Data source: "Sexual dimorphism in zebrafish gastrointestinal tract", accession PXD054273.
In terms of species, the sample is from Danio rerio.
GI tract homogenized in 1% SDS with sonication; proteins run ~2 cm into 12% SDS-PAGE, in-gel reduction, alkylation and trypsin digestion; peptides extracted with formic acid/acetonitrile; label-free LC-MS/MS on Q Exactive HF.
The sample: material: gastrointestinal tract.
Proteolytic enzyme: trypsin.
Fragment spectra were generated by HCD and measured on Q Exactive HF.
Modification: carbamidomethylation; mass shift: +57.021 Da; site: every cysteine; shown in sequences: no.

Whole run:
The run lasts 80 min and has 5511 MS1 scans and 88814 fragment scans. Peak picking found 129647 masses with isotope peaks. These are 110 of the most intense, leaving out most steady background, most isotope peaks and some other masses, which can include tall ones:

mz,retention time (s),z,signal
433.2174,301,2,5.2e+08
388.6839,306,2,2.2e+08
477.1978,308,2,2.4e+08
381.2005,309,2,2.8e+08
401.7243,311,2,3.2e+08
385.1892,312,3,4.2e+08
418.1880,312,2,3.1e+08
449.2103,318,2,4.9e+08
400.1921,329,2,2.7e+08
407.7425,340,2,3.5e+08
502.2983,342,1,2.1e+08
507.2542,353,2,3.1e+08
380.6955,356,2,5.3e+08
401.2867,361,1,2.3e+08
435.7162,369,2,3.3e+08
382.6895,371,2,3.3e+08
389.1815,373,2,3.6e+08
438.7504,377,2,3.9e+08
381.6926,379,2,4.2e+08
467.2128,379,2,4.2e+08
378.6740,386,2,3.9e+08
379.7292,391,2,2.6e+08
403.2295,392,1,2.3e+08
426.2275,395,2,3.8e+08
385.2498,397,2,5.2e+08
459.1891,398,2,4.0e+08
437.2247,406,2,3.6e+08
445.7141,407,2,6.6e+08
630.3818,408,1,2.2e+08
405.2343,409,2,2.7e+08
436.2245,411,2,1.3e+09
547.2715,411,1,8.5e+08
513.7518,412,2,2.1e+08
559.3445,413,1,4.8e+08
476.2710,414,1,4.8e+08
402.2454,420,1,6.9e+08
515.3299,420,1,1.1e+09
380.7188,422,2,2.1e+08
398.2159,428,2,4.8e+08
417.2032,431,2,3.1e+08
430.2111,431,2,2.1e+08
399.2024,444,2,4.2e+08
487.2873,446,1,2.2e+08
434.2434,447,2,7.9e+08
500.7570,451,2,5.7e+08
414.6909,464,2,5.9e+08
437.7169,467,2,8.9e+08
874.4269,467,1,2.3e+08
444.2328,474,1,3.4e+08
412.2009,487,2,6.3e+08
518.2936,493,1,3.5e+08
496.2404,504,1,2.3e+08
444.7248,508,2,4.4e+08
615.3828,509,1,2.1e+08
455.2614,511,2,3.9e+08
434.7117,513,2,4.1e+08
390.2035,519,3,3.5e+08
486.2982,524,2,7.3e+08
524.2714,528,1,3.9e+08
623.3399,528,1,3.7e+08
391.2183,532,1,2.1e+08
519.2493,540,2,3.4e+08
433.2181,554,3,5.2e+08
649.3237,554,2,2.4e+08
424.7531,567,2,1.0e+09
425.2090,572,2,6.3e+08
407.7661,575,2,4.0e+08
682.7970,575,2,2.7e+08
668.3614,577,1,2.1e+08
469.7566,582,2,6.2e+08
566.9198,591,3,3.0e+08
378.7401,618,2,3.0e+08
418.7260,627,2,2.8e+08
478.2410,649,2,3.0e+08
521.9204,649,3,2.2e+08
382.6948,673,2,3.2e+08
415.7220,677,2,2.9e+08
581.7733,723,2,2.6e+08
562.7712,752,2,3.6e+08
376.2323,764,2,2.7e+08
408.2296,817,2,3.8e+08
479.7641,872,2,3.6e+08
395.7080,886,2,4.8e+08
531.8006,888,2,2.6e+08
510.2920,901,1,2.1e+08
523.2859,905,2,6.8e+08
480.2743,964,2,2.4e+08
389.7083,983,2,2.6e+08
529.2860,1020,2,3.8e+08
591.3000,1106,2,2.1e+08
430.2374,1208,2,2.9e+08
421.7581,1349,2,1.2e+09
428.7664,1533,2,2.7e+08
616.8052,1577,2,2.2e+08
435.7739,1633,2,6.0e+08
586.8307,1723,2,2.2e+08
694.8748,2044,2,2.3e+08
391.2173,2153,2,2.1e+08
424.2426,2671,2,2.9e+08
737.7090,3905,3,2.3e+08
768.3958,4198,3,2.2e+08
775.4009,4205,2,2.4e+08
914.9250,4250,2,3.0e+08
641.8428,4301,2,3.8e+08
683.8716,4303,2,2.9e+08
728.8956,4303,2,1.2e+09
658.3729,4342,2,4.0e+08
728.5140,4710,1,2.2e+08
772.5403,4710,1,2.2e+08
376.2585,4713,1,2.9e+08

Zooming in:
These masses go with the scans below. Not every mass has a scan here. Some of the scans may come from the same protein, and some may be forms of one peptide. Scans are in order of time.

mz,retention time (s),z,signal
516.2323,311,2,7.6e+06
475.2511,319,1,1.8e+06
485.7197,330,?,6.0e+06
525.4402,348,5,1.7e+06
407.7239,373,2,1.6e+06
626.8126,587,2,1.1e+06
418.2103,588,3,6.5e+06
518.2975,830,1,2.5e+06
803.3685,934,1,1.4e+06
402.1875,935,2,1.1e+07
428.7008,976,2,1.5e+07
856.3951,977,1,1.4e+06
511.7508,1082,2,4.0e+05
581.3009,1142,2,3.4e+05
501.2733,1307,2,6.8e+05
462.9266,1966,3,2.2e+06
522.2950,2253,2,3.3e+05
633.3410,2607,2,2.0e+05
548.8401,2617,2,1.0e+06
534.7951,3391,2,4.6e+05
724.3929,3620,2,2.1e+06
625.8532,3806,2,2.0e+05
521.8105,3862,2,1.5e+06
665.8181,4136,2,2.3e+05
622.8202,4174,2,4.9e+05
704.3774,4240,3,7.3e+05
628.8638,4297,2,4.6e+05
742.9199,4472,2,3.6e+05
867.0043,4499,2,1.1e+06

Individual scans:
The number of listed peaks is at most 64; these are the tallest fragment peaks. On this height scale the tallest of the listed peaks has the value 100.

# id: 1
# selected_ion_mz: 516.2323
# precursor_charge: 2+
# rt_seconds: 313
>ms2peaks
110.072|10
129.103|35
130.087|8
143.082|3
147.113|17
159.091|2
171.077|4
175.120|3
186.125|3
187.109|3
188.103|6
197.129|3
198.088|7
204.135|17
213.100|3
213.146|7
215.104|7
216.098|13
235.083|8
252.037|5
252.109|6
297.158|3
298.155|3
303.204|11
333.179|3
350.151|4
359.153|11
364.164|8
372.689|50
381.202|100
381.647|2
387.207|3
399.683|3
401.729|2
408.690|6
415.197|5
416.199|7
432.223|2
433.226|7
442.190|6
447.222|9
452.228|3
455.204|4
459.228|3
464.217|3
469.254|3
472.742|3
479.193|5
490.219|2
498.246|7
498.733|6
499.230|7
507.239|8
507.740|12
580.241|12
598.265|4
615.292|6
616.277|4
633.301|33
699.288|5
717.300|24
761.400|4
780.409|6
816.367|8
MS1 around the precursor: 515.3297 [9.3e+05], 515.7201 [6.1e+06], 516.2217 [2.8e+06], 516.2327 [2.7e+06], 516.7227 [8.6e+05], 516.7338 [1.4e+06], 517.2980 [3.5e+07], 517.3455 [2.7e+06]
Proposed peptide: NTVHTDCGK - 99%
Assigned peaks: 110.072 imm H, 129.103 y1-H2O, 130.087 y1-NH3, 147.113 y1, 186.125 y2-H2O, 187.109 y2-NH3, 188.103 a2, 198.088 b2-H2O, 204.135 y2, 216.098 b2, 297.158 b3-H2O, 350.151 y6-H2O++, 359.153 y6++, 364.164 y3, 399.683 y7-H2O++, 408.690 y7++, 452.228 b4, 479.193 y4, 580.241 y5, 699.288 y6-H2O, 717.300 y6, 816.367 y7

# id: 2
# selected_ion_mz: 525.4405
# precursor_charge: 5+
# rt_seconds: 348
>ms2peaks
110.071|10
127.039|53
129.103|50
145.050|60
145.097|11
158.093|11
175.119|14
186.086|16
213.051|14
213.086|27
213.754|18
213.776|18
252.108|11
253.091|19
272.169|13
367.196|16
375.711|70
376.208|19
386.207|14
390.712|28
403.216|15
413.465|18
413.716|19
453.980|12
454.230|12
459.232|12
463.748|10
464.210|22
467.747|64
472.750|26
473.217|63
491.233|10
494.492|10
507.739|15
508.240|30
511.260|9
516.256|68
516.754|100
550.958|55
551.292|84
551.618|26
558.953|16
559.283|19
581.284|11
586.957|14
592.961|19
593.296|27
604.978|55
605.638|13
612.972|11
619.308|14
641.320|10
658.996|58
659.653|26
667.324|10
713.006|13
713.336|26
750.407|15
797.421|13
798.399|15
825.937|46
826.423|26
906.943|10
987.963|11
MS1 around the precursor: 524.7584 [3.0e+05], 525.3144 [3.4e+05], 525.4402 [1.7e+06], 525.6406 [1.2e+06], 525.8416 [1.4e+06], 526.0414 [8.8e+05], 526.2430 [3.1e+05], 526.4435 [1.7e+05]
Proposed peptide: unidentified

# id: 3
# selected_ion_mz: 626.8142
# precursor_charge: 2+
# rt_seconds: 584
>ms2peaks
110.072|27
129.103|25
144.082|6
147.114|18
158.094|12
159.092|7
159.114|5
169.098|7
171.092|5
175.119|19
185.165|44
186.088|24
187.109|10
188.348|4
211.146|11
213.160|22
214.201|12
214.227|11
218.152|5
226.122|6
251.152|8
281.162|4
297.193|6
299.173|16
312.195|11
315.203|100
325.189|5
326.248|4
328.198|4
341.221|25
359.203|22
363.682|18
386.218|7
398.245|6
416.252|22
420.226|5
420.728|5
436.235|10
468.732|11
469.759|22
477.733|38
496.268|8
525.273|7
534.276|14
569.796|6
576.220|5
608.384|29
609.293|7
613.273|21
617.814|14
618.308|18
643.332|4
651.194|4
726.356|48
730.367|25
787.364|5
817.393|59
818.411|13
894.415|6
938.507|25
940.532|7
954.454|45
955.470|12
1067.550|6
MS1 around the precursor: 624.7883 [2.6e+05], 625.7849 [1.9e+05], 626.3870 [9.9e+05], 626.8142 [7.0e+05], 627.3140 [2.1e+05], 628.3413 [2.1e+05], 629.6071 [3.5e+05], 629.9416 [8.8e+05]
Proposed peptide: NALHSSFHPSR - 99%
Assigned peaks: 110.072 imm H, 158.094 a2, 175.119 y1, 186.088 b2, 281.162 b3-H2O, 299.173 b3, 359.203 y3, 436.235 b4, 468.732 y8-H2O++, 477.733 y8++, 496.268 y4, 525.273 y9-H2O++, 534.276 y9++, 569.796 y10++, 617.814 precursor-H2O++, 618.308 precursor-NH3++, 643.332 y5, 730.367 y6, 817.393 y7, 894.415 b8, 954.454 y8, 1067.550 y9

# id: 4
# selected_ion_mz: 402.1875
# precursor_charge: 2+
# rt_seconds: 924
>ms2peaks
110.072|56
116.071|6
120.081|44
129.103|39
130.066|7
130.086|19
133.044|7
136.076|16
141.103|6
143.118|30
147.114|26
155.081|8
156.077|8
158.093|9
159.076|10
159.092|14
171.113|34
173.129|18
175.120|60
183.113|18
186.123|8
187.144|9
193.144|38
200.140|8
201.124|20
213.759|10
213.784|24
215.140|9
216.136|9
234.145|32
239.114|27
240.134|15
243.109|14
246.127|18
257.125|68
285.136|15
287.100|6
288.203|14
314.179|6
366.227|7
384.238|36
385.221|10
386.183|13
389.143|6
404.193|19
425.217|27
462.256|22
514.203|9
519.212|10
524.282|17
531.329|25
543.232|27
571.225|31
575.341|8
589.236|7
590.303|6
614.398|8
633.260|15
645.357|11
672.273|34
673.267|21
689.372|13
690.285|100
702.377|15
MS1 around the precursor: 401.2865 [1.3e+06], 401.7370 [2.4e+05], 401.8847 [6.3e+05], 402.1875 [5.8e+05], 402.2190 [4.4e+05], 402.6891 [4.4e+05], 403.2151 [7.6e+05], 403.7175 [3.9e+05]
Proposed peptide: LGNDFHT - 98%
Assigned peaks: 110.072 imm H, 120.081 imm F, 143.118 a2, 171.113 b2, 239.114 y2-H2O, 257.125 y2, 287.100 internal-GND, 386.183 y3-H2O, 404.193 y3, 514.203 internal-NDFH, 633.260 y5, 672.273 y6-H2O, 690.285 y6

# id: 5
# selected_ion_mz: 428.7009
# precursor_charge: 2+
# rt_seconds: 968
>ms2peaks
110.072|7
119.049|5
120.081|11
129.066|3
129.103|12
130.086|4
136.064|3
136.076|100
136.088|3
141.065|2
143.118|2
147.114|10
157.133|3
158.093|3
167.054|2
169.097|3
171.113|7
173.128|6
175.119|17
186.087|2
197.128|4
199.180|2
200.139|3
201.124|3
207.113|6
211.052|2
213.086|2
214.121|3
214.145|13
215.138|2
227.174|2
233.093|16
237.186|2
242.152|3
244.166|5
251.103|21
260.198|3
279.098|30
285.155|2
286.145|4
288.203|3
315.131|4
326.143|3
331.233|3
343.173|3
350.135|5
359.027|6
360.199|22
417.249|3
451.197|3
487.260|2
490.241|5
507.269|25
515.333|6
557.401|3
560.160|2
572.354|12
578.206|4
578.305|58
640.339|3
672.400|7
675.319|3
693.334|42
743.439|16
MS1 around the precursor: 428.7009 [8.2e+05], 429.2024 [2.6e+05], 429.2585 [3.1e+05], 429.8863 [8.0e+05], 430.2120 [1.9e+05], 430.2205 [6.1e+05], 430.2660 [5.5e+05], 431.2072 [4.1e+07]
Proposed peptide: YDAFGQR - 99%
Assigned peaks: 120.081 imm F, 136.076 imm Y, 158.093 y1-NH3, 175.119 y1, 186.087 internal-GQ, 251.103 a2, 279.098 b2, 343.173 y3-NH3, 350.135 b3, 360.199 y3, 490.241 y4-NH3, 507.269 y4, 578.305 y5, 675.319 y6-H2O, 693.334 y6

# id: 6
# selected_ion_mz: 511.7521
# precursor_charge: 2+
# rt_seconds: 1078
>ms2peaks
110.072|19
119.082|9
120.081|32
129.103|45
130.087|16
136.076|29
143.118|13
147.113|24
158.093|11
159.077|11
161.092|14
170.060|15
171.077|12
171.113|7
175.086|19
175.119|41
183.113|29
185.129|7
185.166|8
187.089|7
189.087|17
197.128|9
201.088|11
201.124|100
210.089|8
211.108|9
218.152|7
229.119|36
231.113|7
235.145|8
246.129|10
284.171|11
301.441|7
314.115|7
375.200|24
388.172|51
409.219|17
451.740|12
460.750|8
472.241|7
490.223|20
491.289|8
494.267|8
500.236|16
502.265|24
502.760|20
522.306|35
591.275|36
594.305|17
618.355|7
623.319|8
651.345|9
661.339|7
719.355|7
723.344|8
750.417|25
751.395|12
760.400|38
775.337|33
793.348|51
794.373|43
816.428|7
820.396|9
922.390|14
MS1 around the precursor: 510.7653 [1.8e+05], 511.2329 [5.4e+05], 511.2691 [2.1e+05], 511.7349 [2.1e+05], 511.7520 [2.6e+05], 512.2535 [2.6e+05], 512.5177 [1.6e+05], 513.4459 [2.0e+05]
Proposed peptide: EVAEYFHK - 98%
Assigned peaks: 110.072 imm H, 120.081 imm F, 129.103 y1-H2O, 130.087 y1-NH3, 136.076 imm Y, 147.113 y1, 201.124 a2, 211.108 b2-H2O, 229.119 b2, 284.171 y2, 594.305 y4, 723.344 y5, 794.373 y6

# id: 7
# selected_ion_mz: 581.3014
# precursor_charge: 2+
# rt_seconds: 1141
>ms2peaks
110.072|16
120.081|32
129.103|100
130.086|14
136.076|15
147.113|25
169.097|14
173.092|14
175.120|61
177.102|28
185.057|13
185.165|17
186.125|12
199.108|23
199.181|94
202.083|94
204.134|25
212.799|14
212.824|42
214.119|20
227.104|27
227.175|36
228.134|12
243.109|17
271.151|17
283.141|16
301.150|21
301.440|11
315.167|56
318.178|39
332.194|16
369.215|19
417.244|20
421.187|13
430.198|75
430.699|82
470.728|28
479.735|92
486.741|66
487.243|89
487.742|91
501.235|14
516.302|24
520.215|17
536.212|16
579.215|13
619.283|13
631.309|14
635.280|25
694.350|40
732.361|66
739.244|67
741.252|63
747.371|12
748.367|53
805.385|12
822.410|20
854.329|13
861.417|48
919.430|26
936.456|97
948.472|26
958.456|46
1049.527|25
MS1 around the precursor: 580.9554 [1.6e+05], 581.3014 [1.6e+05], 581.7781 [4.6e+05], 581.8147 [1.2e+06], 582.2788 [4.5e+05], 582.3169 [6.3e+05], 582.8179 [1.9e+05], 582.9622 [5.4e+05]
Proposed peptide: VNSIIVDNCK - 90%
Assigned peaks: 129.103 y1-H2O, 130.086 y1-NH3, 147.113 y1, 186.125 a2, 214.119 b2, 283.141 b3-H2O, 301.150 b3, 421.187 y3, 536.212 y4, 635.280 y5, 748.367 y6, 948.472 y8

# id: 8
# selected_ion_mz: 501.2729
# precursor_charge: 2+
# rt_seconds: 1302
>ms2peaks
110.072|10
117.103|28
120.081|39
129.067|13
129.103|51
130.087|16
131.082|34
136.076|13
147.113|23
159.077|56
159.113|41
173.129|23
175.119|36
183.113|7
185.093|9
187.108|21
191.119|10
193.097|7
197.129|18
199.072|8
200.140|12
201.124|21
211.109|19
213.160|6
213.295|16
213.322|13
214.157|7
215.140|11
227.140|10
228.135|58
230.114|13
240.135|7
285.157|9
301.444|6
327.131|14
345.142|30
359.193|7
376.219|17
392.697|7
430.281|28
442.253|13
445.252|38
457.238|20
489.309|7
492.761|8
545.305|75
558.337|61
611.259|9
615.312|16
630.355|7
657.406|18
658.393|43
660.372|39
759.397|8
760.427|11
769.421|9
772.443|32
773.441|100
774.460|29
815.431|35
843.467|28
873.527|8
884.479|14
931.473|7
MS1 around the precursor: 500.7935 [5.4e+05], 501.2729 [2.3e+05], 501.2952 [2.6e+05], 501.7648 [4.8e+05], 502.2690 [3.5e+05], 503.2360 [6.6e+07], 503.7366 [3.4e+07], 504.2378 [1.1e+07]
Proposed peptide: SAADVIAQAR - 99%
Assigned peaks: 131.082 a2, 159.077 b2, 175.119 y1, 230.114 b3, 327.131 b4-H2O, 345.142 b4, 445.252 y4, 492.761 precursor-NH3++, 558.337 y5, 657.406 y6, 843.467 y8

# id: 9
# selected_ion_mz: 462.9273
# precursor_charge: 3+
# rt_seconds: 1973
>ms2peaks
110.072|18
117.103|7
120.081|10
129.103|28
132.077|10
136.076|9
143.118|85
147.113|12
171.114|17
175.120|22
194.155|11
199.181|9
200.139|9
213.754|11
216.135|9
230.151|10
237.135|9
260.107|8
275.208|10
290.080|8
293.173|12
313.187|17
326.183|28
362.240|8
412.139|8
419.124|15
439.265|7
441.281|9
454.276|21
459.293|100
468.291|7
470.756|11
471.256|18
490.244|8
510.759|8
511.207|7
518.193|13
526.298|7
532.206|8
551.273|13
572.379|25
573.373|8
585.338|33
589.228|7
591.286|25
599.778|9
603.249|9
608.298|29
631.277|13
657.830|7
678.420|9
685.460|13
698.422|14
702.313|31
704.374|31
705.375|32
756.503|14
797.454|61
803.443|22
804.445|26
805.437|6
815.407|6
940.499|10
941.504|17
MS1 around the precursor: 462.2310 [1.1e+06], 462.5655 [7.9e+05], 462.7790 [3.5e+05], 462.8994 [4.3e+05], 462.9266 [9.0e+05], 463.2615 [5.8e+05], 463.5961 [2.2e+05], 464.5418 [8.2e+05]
Proposed peptide: VCEEIAIIPSKK - 99%
Assigned peaks: 129.103 y1-H2O, 147.113 y1, 230.151 y4++, 260.107 b2, 275.208 y2, 313.187 internal-PSK, 362.240 y3, 419.124 internal-CEE, 441.281 y4-H2O, 459.293 y4, 518.193 b4, 532.206 internal-CEEI, 572.379 y5, 631.277 b5, 685.460 y6, 702.313 b6, 756.503 y7, 815.407 b7

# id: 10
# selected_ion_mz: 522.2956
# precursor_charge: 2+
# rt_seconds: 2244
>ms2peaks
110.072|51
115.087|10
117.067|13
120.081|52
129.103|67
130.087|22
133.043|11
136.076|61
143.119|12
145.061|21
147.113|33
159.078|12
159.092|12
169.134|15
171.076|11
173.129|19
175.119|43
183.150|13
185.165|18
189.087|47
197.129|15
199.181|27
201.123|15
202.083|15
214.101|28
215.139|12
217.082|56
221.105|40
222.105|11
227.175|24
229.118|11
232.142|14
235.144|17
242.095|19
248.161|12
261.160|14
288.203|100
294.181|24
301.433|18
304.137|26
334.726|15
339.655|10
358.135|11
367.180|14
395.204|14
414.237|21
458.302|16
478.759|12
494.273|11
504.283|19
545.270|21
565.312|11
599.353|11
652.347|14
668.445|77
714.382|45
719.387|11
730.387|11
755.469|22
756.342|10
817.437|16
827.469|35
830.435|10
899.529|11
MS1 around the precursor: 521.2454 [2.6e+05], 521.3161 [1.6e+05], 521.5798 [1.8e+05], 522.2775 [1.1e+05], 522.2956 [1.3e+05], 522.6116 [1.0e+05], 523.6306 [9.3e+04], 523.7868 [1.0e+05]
Proposed peptide: SGGSSPVALLR - 99%
Assigned peaks: 117.067 a2, 145.061 b2, 175.119 y1, 202.083 b3, 288.203 y2, 334.726 y6++, 358.135 b5-H2O, 668.445 y6, 755.469 y7, 899.529 y9

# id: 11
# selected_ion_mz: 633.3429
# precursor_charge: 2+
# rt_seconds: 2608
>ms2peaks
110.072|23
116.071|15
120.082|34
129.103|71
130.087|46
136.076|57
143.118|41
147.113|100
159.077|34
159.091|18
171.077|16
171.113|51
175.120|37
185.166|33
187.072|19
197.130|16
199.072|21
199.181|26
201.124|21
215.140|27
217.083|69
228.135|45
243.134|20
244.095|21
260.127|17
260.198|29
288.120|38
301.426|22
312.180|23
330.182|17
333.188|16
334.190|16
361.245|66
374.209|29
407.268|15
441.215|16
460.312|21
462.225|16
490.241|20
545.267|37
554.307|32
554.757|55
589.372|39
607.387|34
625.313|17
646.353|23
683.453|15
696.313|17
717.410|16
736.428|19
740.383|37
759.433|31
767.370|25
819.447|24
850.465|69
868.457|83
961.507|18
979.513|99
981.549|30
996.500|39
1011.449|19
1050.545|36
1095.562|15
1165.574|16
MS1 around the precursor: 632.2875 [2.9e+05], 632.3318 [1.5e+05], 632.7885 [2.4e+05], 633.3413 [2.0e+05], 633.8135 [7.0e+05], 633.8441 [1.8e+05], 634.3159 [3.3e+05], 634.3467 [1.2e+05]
Proposed peptide: AVVQQWLEHR - 99%
Assigned peaks: 110.072 imm H, 143.118 a2, 159.091 imm W, 171.113 b2, 175.120 y1, 312.180 y2, 441.215 y3, 490.241 y7-NH3++, 554.307 y4, 740.383 y5, 868.457 y6, 996.500 y7, 1095.562 y8

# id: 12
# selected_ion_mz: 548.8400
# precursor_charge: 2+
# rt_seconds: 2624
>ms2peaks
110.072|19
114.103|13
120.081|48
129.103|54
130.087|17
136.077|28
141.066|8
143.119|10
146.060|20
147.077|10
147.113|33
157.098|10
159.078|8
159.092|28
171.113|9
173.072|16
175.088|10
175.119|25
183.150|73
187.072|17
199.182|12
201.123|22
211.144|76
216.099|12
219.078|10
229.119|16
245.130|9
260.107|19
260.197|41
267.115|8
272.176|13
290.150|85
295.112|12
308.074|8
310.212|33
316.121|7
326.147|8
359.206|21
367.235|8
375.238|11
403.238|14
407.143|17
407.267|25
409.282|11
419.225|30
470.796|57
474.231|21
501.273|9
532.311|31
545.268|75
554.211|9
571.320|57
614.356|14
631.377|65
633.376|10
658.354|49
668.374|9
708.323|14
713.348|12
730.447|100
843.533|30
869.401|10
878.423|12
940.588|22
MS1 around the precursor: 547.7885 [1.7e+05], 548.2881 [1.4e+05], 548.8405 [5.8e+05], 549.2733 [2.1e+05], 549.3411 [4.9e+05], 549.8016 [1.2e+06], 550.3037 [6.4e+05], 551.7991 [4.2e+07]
Proposed peptide: GVPLVVISQGK - 99%
Assigned peaks: 129.103 a2, 130.087 y1-NH3, 147.113 y1, 157.098 b2, 310.212 internal-VPL, 367.235 b4, 409.282 internal-VPLV, 419.225 y4, 470.796 y9++, 532.311 y5, 614.356 y6-NH3, 631.377 y6, 730.447 y7, 843.533 y8, 940.588 y9

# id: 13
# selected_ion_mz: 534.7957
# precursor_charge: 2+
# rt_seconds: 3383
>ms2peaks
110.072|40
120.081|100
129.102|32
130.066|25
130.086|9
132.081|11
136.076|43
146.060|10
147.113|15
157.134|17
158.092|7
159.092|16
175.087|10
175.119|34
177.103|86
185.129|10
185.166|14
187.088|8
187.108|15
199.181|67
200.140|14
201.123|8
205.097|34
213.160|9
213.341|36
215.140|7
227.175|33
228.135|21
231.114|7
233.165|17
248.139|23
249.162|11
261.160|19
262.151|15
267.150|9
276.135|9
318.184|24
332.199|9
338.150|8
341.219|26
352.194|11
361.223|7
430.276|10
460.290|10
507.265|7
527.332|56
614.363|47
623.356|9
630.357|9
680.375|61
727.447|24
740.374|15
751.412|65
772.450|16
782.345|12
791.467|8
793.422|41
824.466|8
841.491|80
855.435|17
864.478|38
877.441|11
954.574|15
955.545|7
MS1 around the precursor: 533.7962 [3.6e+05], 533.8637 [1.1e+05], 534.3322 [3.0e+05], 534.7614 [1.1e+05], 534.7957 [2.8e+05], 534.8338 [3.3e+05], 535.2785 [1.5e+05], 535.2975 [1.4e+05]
Proposed peptide: GFLAGYVVSR - 99%
Assigned peaks: 120.081 imm F, 136.076 imm Y, 158.092 y1-NH3, 175.119 y1, 177.103 a2, 187.088 b2-H2O, 205.097 b2, 262.151 y2, 318.184 b3, 332.199 internal-FLA, 361.223 y3, 460.290 y4, 623.356 y5, 680.375 y6, 751.412 y7
Apparently also in the isolation window: ILNLSPAALR, charge 2, m/z 534.33; its peaks: 227.175 b2, 341.219 b3, 430.276 y4, 527.332 y5, 614.363 y6, 727.447 y7, 841.491 y8, 954.574 y9

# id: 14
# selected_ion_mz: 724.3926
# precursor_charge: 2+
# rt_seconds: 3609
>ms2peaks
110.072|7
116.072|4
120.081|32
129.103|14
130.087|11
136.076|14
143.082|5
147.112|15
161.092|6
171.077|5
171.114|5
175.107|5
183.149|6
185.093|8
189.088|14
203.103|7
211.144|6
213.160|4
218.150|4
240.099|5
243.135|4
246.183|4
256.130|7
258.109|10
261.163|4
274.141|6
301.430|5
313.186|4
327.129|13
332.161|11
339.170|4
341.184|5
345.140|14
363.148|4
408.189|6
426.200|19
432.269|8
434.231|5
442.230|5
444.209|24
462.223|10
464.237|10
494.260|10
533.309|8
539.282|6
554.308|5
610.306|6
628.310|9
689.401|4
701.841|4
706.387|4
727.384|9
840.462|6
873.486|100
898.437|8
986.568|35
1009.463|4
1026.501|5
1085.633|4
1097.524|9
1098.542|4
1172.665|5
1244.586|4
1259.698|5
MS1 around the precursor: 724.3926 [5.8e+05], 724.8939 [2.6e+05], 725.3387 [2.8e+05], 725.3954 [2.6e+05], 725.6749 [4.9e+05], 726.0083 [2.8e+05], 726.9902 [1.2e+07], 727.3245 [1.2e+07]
Proposed peptide: STSSVIPSGVTWVK - 99%
Assigned peaks: 129.103 y1-H2O, 130.087 y1-NH3, 147.112 y1, 161.092 a2, 171.077 b2-H2O, 183.149 internal-IP-CO, 185.093 internal-PS, 189.088 b2, 211.144 internal-IP, 213.160 internal-VI, 246.183 y2, 256.130 internal-SSV-H2O, 258.109 b3-H2O, 274.141 internal-SSV, 341.184 internal-PSGV, 345.140 b4-H2O, 363.148 b4, 442.230 internal-PSGVT, 444.209 b5-H2O, 462.223 b5, 533.309 y4, 628.310 internal-PSGVTW, 689.401 y6, 873.486 y8, 986.568 y9, 1085.633 y10, 1172.665 y11, 1259.698 y12

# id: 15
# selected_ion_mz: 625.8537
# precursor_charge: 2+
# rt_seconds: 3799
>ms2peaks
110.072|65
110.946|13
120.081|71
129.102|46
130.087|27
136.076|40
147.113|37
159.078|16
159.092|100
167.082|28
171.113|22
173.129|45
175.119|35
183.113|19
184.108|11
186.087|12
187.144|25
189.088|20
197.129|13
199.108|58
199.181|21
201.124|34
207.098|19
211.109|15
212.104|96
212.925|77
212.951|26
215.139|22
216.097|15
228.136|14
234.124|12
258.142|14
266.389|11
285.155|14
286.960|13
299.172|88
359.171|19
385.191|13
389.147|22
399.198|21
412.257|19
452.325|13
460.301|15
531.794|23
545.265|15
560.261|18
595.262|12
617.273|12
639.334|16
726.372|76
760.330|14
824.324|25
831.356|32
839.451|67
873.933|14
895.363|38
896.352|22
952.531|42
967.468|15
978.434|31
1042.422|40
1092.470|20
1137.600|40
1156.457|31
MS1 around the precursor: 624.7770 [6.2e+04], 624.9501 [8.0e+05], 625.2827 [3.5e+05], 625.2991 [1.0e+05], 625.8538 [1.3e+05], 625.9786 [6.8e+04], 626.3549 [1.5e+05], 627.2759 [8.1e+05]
Proposed peptide: IGQLISSYLEK - 99%
Assigned peaks: 129.102 y1-H2O, 130.087 y1-NH3, 136.076 imm Y, 147.113 y1, 171.113 b2, 258.142 y2-H2O, 299.172 b3, 412.257 b4, 531.794 y9-H2O++, 639.334 y5, 726.372 y6, 839.451 y7, 952.531 y8

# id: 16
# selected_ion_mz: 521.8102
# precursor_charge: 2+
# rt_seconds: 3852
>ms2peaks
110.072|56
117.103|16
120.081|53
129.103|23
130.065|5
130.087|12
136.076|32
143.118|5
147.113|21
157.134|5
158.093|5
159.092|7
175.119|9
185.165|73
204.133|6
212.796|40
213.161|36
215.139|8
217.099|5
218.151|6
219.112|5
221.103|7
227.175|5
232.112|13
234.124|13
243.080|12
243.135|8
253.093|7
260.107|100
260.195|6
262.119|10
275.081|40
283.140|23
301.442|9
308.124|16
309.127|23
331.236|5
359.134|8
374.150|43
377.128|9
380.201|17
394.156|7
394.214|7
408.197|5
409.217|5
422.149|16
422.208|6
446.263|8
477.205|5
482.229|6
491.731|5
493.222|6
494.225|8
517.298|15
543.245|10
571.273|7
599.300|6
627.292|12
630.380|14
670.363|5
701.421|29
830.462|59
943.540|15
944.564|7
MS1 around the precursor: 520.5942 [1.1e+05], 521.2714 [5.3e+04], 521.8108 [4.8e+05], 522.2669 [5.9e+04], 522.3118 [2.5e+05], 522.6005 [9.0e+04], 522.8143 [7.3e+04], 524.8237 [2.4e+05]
Proposed peptide: VLEALADALK - 99%
Assigned peaks: 129.103 y1-H2O, 130.087 y1-NH3, 147.113 y1, 185.165 a2, 213.161 b2, 260.195 y2, 331.236 y3, 446.263 y4, 517.298 y5, 630.380 y6, 701.421 y7, 830.462 y8, 943.540 y9

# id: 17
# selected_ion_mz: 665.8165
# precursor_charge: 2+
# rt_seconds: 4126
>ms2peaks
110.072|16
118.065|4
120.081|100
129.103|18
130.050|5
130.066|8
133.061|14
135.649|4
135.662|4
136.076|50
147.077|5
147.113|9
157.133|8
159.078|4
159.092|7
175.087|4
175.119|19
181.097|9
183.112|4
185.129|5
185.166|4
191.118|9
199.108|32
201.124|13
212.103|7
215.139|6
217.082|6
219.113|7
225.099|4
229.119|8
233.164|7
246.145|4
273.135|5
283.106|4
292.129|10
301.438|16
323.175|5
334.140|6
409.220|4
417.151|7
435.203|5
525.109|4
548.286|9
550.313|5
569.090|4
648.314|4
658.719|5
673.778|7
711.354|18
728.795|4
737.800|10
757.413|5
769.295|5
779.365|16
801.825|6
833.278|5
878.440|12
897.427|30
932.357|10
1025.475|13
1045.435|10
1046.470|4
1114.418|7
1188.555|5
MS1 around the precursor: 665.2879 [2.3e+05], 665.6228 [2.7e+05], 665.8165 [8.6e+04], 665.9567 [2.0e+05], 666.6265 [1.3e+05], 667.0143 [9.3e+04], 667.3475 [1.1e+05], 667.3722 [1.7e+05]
Proposed peptide: AAYQWYLMER - 99%
Assigned peaks: 136.076 imm Y, 159.092 imm W, 175.119 y1, 435.203 y3, 548.286 y4, 711.354 y5, 897.427 y6, 1025.475 y7, 1188.555 y8

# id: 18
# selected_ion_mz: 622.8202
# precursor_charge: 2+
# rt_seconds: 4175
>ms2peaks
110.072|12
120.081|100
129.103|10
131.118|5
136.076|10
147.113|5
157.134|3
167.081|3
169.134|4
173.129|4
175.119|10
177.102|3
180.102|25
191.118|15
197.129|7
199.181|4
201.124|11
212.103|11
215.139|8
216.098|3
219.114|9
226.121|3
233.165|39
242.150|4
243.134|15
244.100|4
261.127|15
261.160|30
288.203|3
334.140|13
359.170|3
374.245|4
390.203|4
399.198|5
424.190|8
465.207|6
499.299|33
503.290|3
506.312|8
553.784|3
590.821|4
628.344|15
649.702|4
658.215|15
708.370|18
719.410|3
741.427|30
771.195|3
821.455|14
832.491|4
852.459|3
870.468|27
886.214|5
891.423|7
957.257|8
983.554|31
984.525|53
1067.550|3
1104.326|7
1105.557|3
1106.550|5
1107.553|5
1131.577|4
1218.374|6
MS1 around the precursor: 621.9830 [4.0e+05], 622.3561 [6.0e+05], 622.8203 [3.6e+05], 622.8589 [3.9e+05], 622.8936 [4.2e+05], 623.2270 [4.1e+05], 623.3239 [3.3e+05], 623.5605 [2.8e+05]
Proposed peptide: IM[Oxidation]YLSDAFLR - 99%
Assigned peaks: 120.081 imm F, 136.076 imm Y, 175.119 y1, 197.129 b2-CH4SO, 261.127 b2, 288.203 y2, 334.140 internal-DAF, 424.190 b3, 506.312 y4, 590.821 precursor-CH4SO++, 708.370 y6, 821.455 y7, 984.525 y8, 1067.550 y9-CH4SO

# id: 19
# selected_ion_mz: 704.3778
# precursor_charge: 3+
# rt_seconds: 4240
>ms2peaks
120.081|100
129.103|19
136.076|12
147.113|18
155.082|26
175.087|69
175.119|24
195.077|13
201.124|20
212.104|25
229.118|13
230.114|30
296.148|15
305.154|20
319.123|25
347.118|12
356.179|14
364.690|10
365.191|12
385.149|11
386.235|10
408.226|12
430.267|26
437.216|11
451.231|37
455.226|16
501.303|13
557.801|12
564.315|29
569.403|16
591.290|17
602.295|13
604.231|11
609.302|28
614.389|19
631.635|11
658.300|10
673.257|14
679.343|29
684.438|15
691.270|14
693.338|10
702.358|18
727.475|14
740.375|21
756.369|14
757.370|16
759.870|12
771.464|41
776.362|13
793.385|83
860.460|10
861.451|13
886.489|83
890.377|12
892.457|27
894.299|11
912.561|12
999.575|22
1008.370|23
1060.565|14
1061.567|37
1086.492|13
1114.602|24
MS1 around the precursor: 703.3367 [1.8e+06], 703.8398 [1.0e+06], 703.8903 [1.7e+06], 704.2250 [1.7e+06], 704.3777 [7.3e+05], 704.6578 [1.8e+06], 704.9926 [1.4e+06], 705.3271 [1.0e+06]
Proposed peptide: SCSQKPSDPVLNALLAPVSK - 90%
Assigned peaks: 129.103 y1-H2O, 147.113 y1, 430.267 y4, 501.303 y5, 591.290 b11-H2O++, 614.389 y6, 727.475 y7, 740.375 b14-H2O++, 890.377 b8, 912.561 y9, 1086.492 b10

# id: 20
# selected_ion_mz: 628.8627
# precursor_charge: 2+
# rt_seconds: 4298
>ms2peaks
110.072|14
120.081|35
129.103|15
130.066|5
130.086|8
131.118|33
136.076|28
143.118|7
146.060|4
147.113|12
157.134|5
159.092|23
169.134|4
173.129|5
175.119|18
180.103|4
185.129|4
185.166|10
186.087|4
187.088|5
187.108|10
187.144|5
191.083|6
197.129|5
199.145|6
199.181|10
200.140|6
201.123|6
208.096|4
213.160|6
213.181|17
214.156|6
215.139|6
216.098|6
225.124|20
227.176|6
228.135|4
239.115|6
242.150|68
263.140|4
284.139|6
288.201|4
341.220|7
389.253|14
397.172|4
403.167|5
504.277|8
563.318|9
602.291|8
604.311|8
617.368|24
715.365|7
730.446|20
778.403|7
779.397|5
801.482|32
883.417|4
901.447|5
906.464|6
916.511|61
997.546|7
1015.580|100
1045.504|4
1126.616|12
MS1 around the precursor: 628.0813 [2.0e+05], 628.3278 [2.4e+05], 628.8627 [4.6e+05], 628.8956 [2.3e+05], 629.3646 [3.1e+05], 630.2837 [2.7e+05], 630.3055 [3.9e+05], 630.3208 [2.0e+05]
Proposed peptide: LQVDALLDTIR - 99%
Assigned peaks: 157.134 internal-AL-CO, 175.119 y1, 185.129 internal-AL, 187.144 internal-TI-CO, 197.129 internal-TI-H2O, 199.181 internal-LL-CO, 200.140 internal-QV-CO, 214.156 a2, 215.139 internal-TI, 225.124 b2-NH3, 227.176 internal-LL, 228.135 internal-QV, 242.150 b2, 288.201 y2, 341.220 b3, 389.253 y3, 504.277 y4, 563.318 y10-H2O++, 617.368 y5, 730.446 y6, 801.482 y7, 916.511 y8, 1015.580 y9, 1126.616 y10-NH3

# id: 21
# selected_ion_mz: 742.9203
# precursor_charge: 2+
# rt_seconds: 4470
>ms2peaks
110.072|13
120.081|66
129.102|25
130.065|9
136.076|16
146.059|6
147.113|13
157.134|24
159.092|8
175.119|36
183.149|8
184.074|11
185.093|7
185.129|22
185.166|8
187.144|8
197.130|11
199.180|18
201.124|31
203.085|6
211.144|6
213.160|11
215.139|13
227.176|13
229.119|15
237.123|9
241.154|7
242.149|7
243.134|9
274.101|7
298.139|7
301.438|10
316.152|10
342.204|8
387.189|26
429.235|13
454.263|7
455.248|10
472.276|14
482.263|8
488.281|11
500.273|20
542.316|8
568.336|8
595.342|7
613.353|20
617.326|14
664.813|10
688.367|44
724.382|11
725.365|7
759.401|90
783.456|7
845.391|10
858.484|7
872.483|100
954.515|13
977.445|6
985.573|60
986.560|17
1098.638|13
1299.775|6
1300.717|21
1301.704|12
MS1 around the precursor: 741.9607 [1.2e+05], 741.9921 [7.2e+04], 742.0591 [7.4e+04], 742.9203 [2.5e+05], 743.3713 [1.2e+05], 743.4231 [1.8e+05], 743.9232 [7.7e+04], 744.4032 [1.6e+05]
Proposed peptide: LASDLLLAAEEAIR - 99%
Assigned peaks: 157.134 a2, 175.119 y1, 185.129 b2, 199.180 internal-LL-CO, 201.124 internal-DL-CO, 227.176 internal-LL, 229.119 internal-DL, 298.139 internal-SDL-H2O, 316.152 internal-SDL, 342.204 internal-DLL, 387.189 b4, 429.235 internal-SDLL, 472.276 a5, 482.263 b5-H2O, 488.281 y4, 500.273 b5, 595.342 b6-H2O, 613.353 b6, 617.326 y5, 688.367 y6, 759.401 y7, 872.483 y8, 985.573 y9, 1098.638 y10, 1300.717 y12

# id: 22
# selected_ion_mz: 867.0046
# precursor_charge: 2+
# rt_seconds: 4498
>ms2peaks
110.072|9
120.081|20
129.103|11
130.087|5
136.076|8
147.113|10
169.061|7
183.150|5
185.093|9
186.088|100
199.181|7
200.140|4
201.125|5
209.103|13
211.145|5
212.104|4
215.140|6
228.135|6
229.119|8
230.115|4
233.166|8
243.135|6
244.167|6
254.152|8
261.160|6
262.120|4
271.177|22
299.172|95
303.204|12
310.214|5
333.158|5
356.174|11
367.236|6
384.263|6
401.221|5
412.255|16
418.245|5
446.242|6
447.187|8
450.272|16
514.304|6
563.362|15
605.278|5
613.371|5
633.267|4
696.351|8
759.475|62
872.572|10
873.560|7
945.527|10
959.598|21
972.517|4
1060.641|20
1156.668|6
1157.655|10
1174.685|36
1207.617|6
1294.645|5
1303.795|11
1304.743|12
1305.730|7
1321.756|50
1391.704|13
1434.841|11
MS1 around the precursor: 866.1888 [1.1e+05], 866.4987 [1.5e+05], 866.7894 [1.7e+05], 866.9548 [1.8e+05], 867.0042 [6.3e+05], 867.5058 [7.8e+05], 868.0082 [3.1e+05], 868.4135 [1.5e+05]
Proposed peptide: ANIIFNTSLPVLFGVK - 99%
Assigned peaks: 120.081 imm F, 129.103 y1-H2O, 130.087 y1-NH3, 147.113 y1, 169.061 b2-NH3, 183.150 internal-LP-CO, 186.088 b2, 200.140 internal-NI-CO, 201.125 internal-SL, 211.145 internal-LP, 228.135 internal-NI, 233.166 internal-IF-CO, 261.160 internal-IF, 262.120 internal-FN, 271.177 a3, 299.172 b3, 303.204 y3, 310.214 internal-LPV, 384.263 a4, 412.255 b4, 450.272 y4, 514.304 internal-PVLFG, 563.362 y5, 613.371 internal-PVLFGV, 759.475 y7, 872.572 y8, 959.598 y9, 1060.641 y10, 1156.668 y11-H2O, 1157.655 y11-NH3, 1174.685 y11, 1321.756 y12, 1434.841 y13

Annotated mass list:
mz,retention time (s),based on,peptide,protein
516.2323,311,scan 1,NTVHTDCGK,sqor
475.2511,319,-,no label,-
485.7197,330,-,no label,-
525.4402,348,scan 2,no label,-
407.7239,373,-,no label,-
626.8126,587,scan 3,NALHSSFHPSR,epdl1
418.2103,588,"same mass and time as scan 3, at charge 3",NALHSSFHPSR,epdl1
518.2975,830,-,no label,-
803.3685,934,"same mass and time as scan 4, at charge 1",LGNDFHT,Small ribosomal subunit protein eS17 (Q5BJA1)
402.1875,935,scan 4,LGNDFHT,Small ribosomal subunit protein eS17 (Q5BJA1)
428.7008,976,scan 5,YDAFGQR,epdl1
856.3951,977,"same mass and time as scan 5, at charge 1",YDAFGQR,epdl1
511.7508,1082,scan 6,EVAEYFHK,agxta
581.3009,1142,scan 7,VNSIIVDNCK,a variant or close relative of cap1
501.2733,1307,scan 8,SAADVIAQAR,dpysl2b
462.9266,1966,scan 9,VCEEIAIIPSKK,Small ribosomal subunit protein eS17 (Q5BJA1)
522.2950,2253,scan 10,SGGSSPVALLR,h6pd
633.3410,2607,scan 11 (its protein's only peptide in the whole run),AVVQQWLEHR,eef1e1 (rests on one peptide)
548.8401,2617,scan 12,GVPLVVISQGK,dpysl2b
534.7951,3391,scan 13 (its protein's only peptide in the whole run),GFLAGYVVSR,slc35a4 (rests on one peptide)
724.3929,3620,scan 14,STSSVIPSGVTWVK,sqor
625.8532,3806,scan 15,IGQLISSYLEK,dtymk
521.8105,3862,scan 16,VLEALADALK,agxta
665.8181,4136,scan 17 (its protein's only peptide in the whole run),AAYQWYLMER,ndufa1 (rests on one peptide)
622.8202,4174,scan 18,IM[Oxidation]YLSDAFLR,sqor
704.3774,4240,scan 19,SCSQKPSDPVLNALLAPVSK,cap1
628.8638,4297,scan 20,LQVDALLDTIR,myo18aa
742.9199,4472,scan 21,LASDLLLAAEEAIR,h6pd
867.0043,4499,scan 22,ANIIFNTSLPVLFGVK,sqor

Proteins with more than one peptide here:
- Scans 1, 14, 18 and 22: 4 peptides of Sulfide:quinone oxidoreductase, mitochondrial (sqor, F1QYT2). These scans cover residues 134-147, 158-166, 240-249 and 257-272 of its 483 residues.
- Scans 3 and 5: 2 peptides of Ependymin-like 1 (epdl1, F1RA32). These scans cover residues 54-60 and 100-110 of its 213 residues.
- Scans 4 and 9: 2 peptides of Small ribosomal subunit protein eS17 (zgc:114188, Q5BJA1). These scans cover residues 24-30 and 34-45 of its 134 residues.
- Scans 6 and 16: 2 peptides of Alanine--glyoxylate aminotransferase (agxta, Q6DG86). These scans cover residues 292-299 and 375-384 of its 391 residues.
- Scans 7 and 19: 2 peptides of Adenylyl cyclase-associated protein (cap1, Q6YBS2) or of its close relatives.
- Scans 8 and 12: 2 peptides of Dihydropyrimidinase-related protein 2b isoform X1 (dpysl2b, A0AC58GKC7). These scans cover residues 330-339 and 512-522 of its 643 residues.
- Scans 10 and 21: 2 peptides of GDH/6PGL endoplasmic bifunctional protein (h6pd, E7FGT2). These scans cover residues 567-580 and 590-600 of its 791 residues.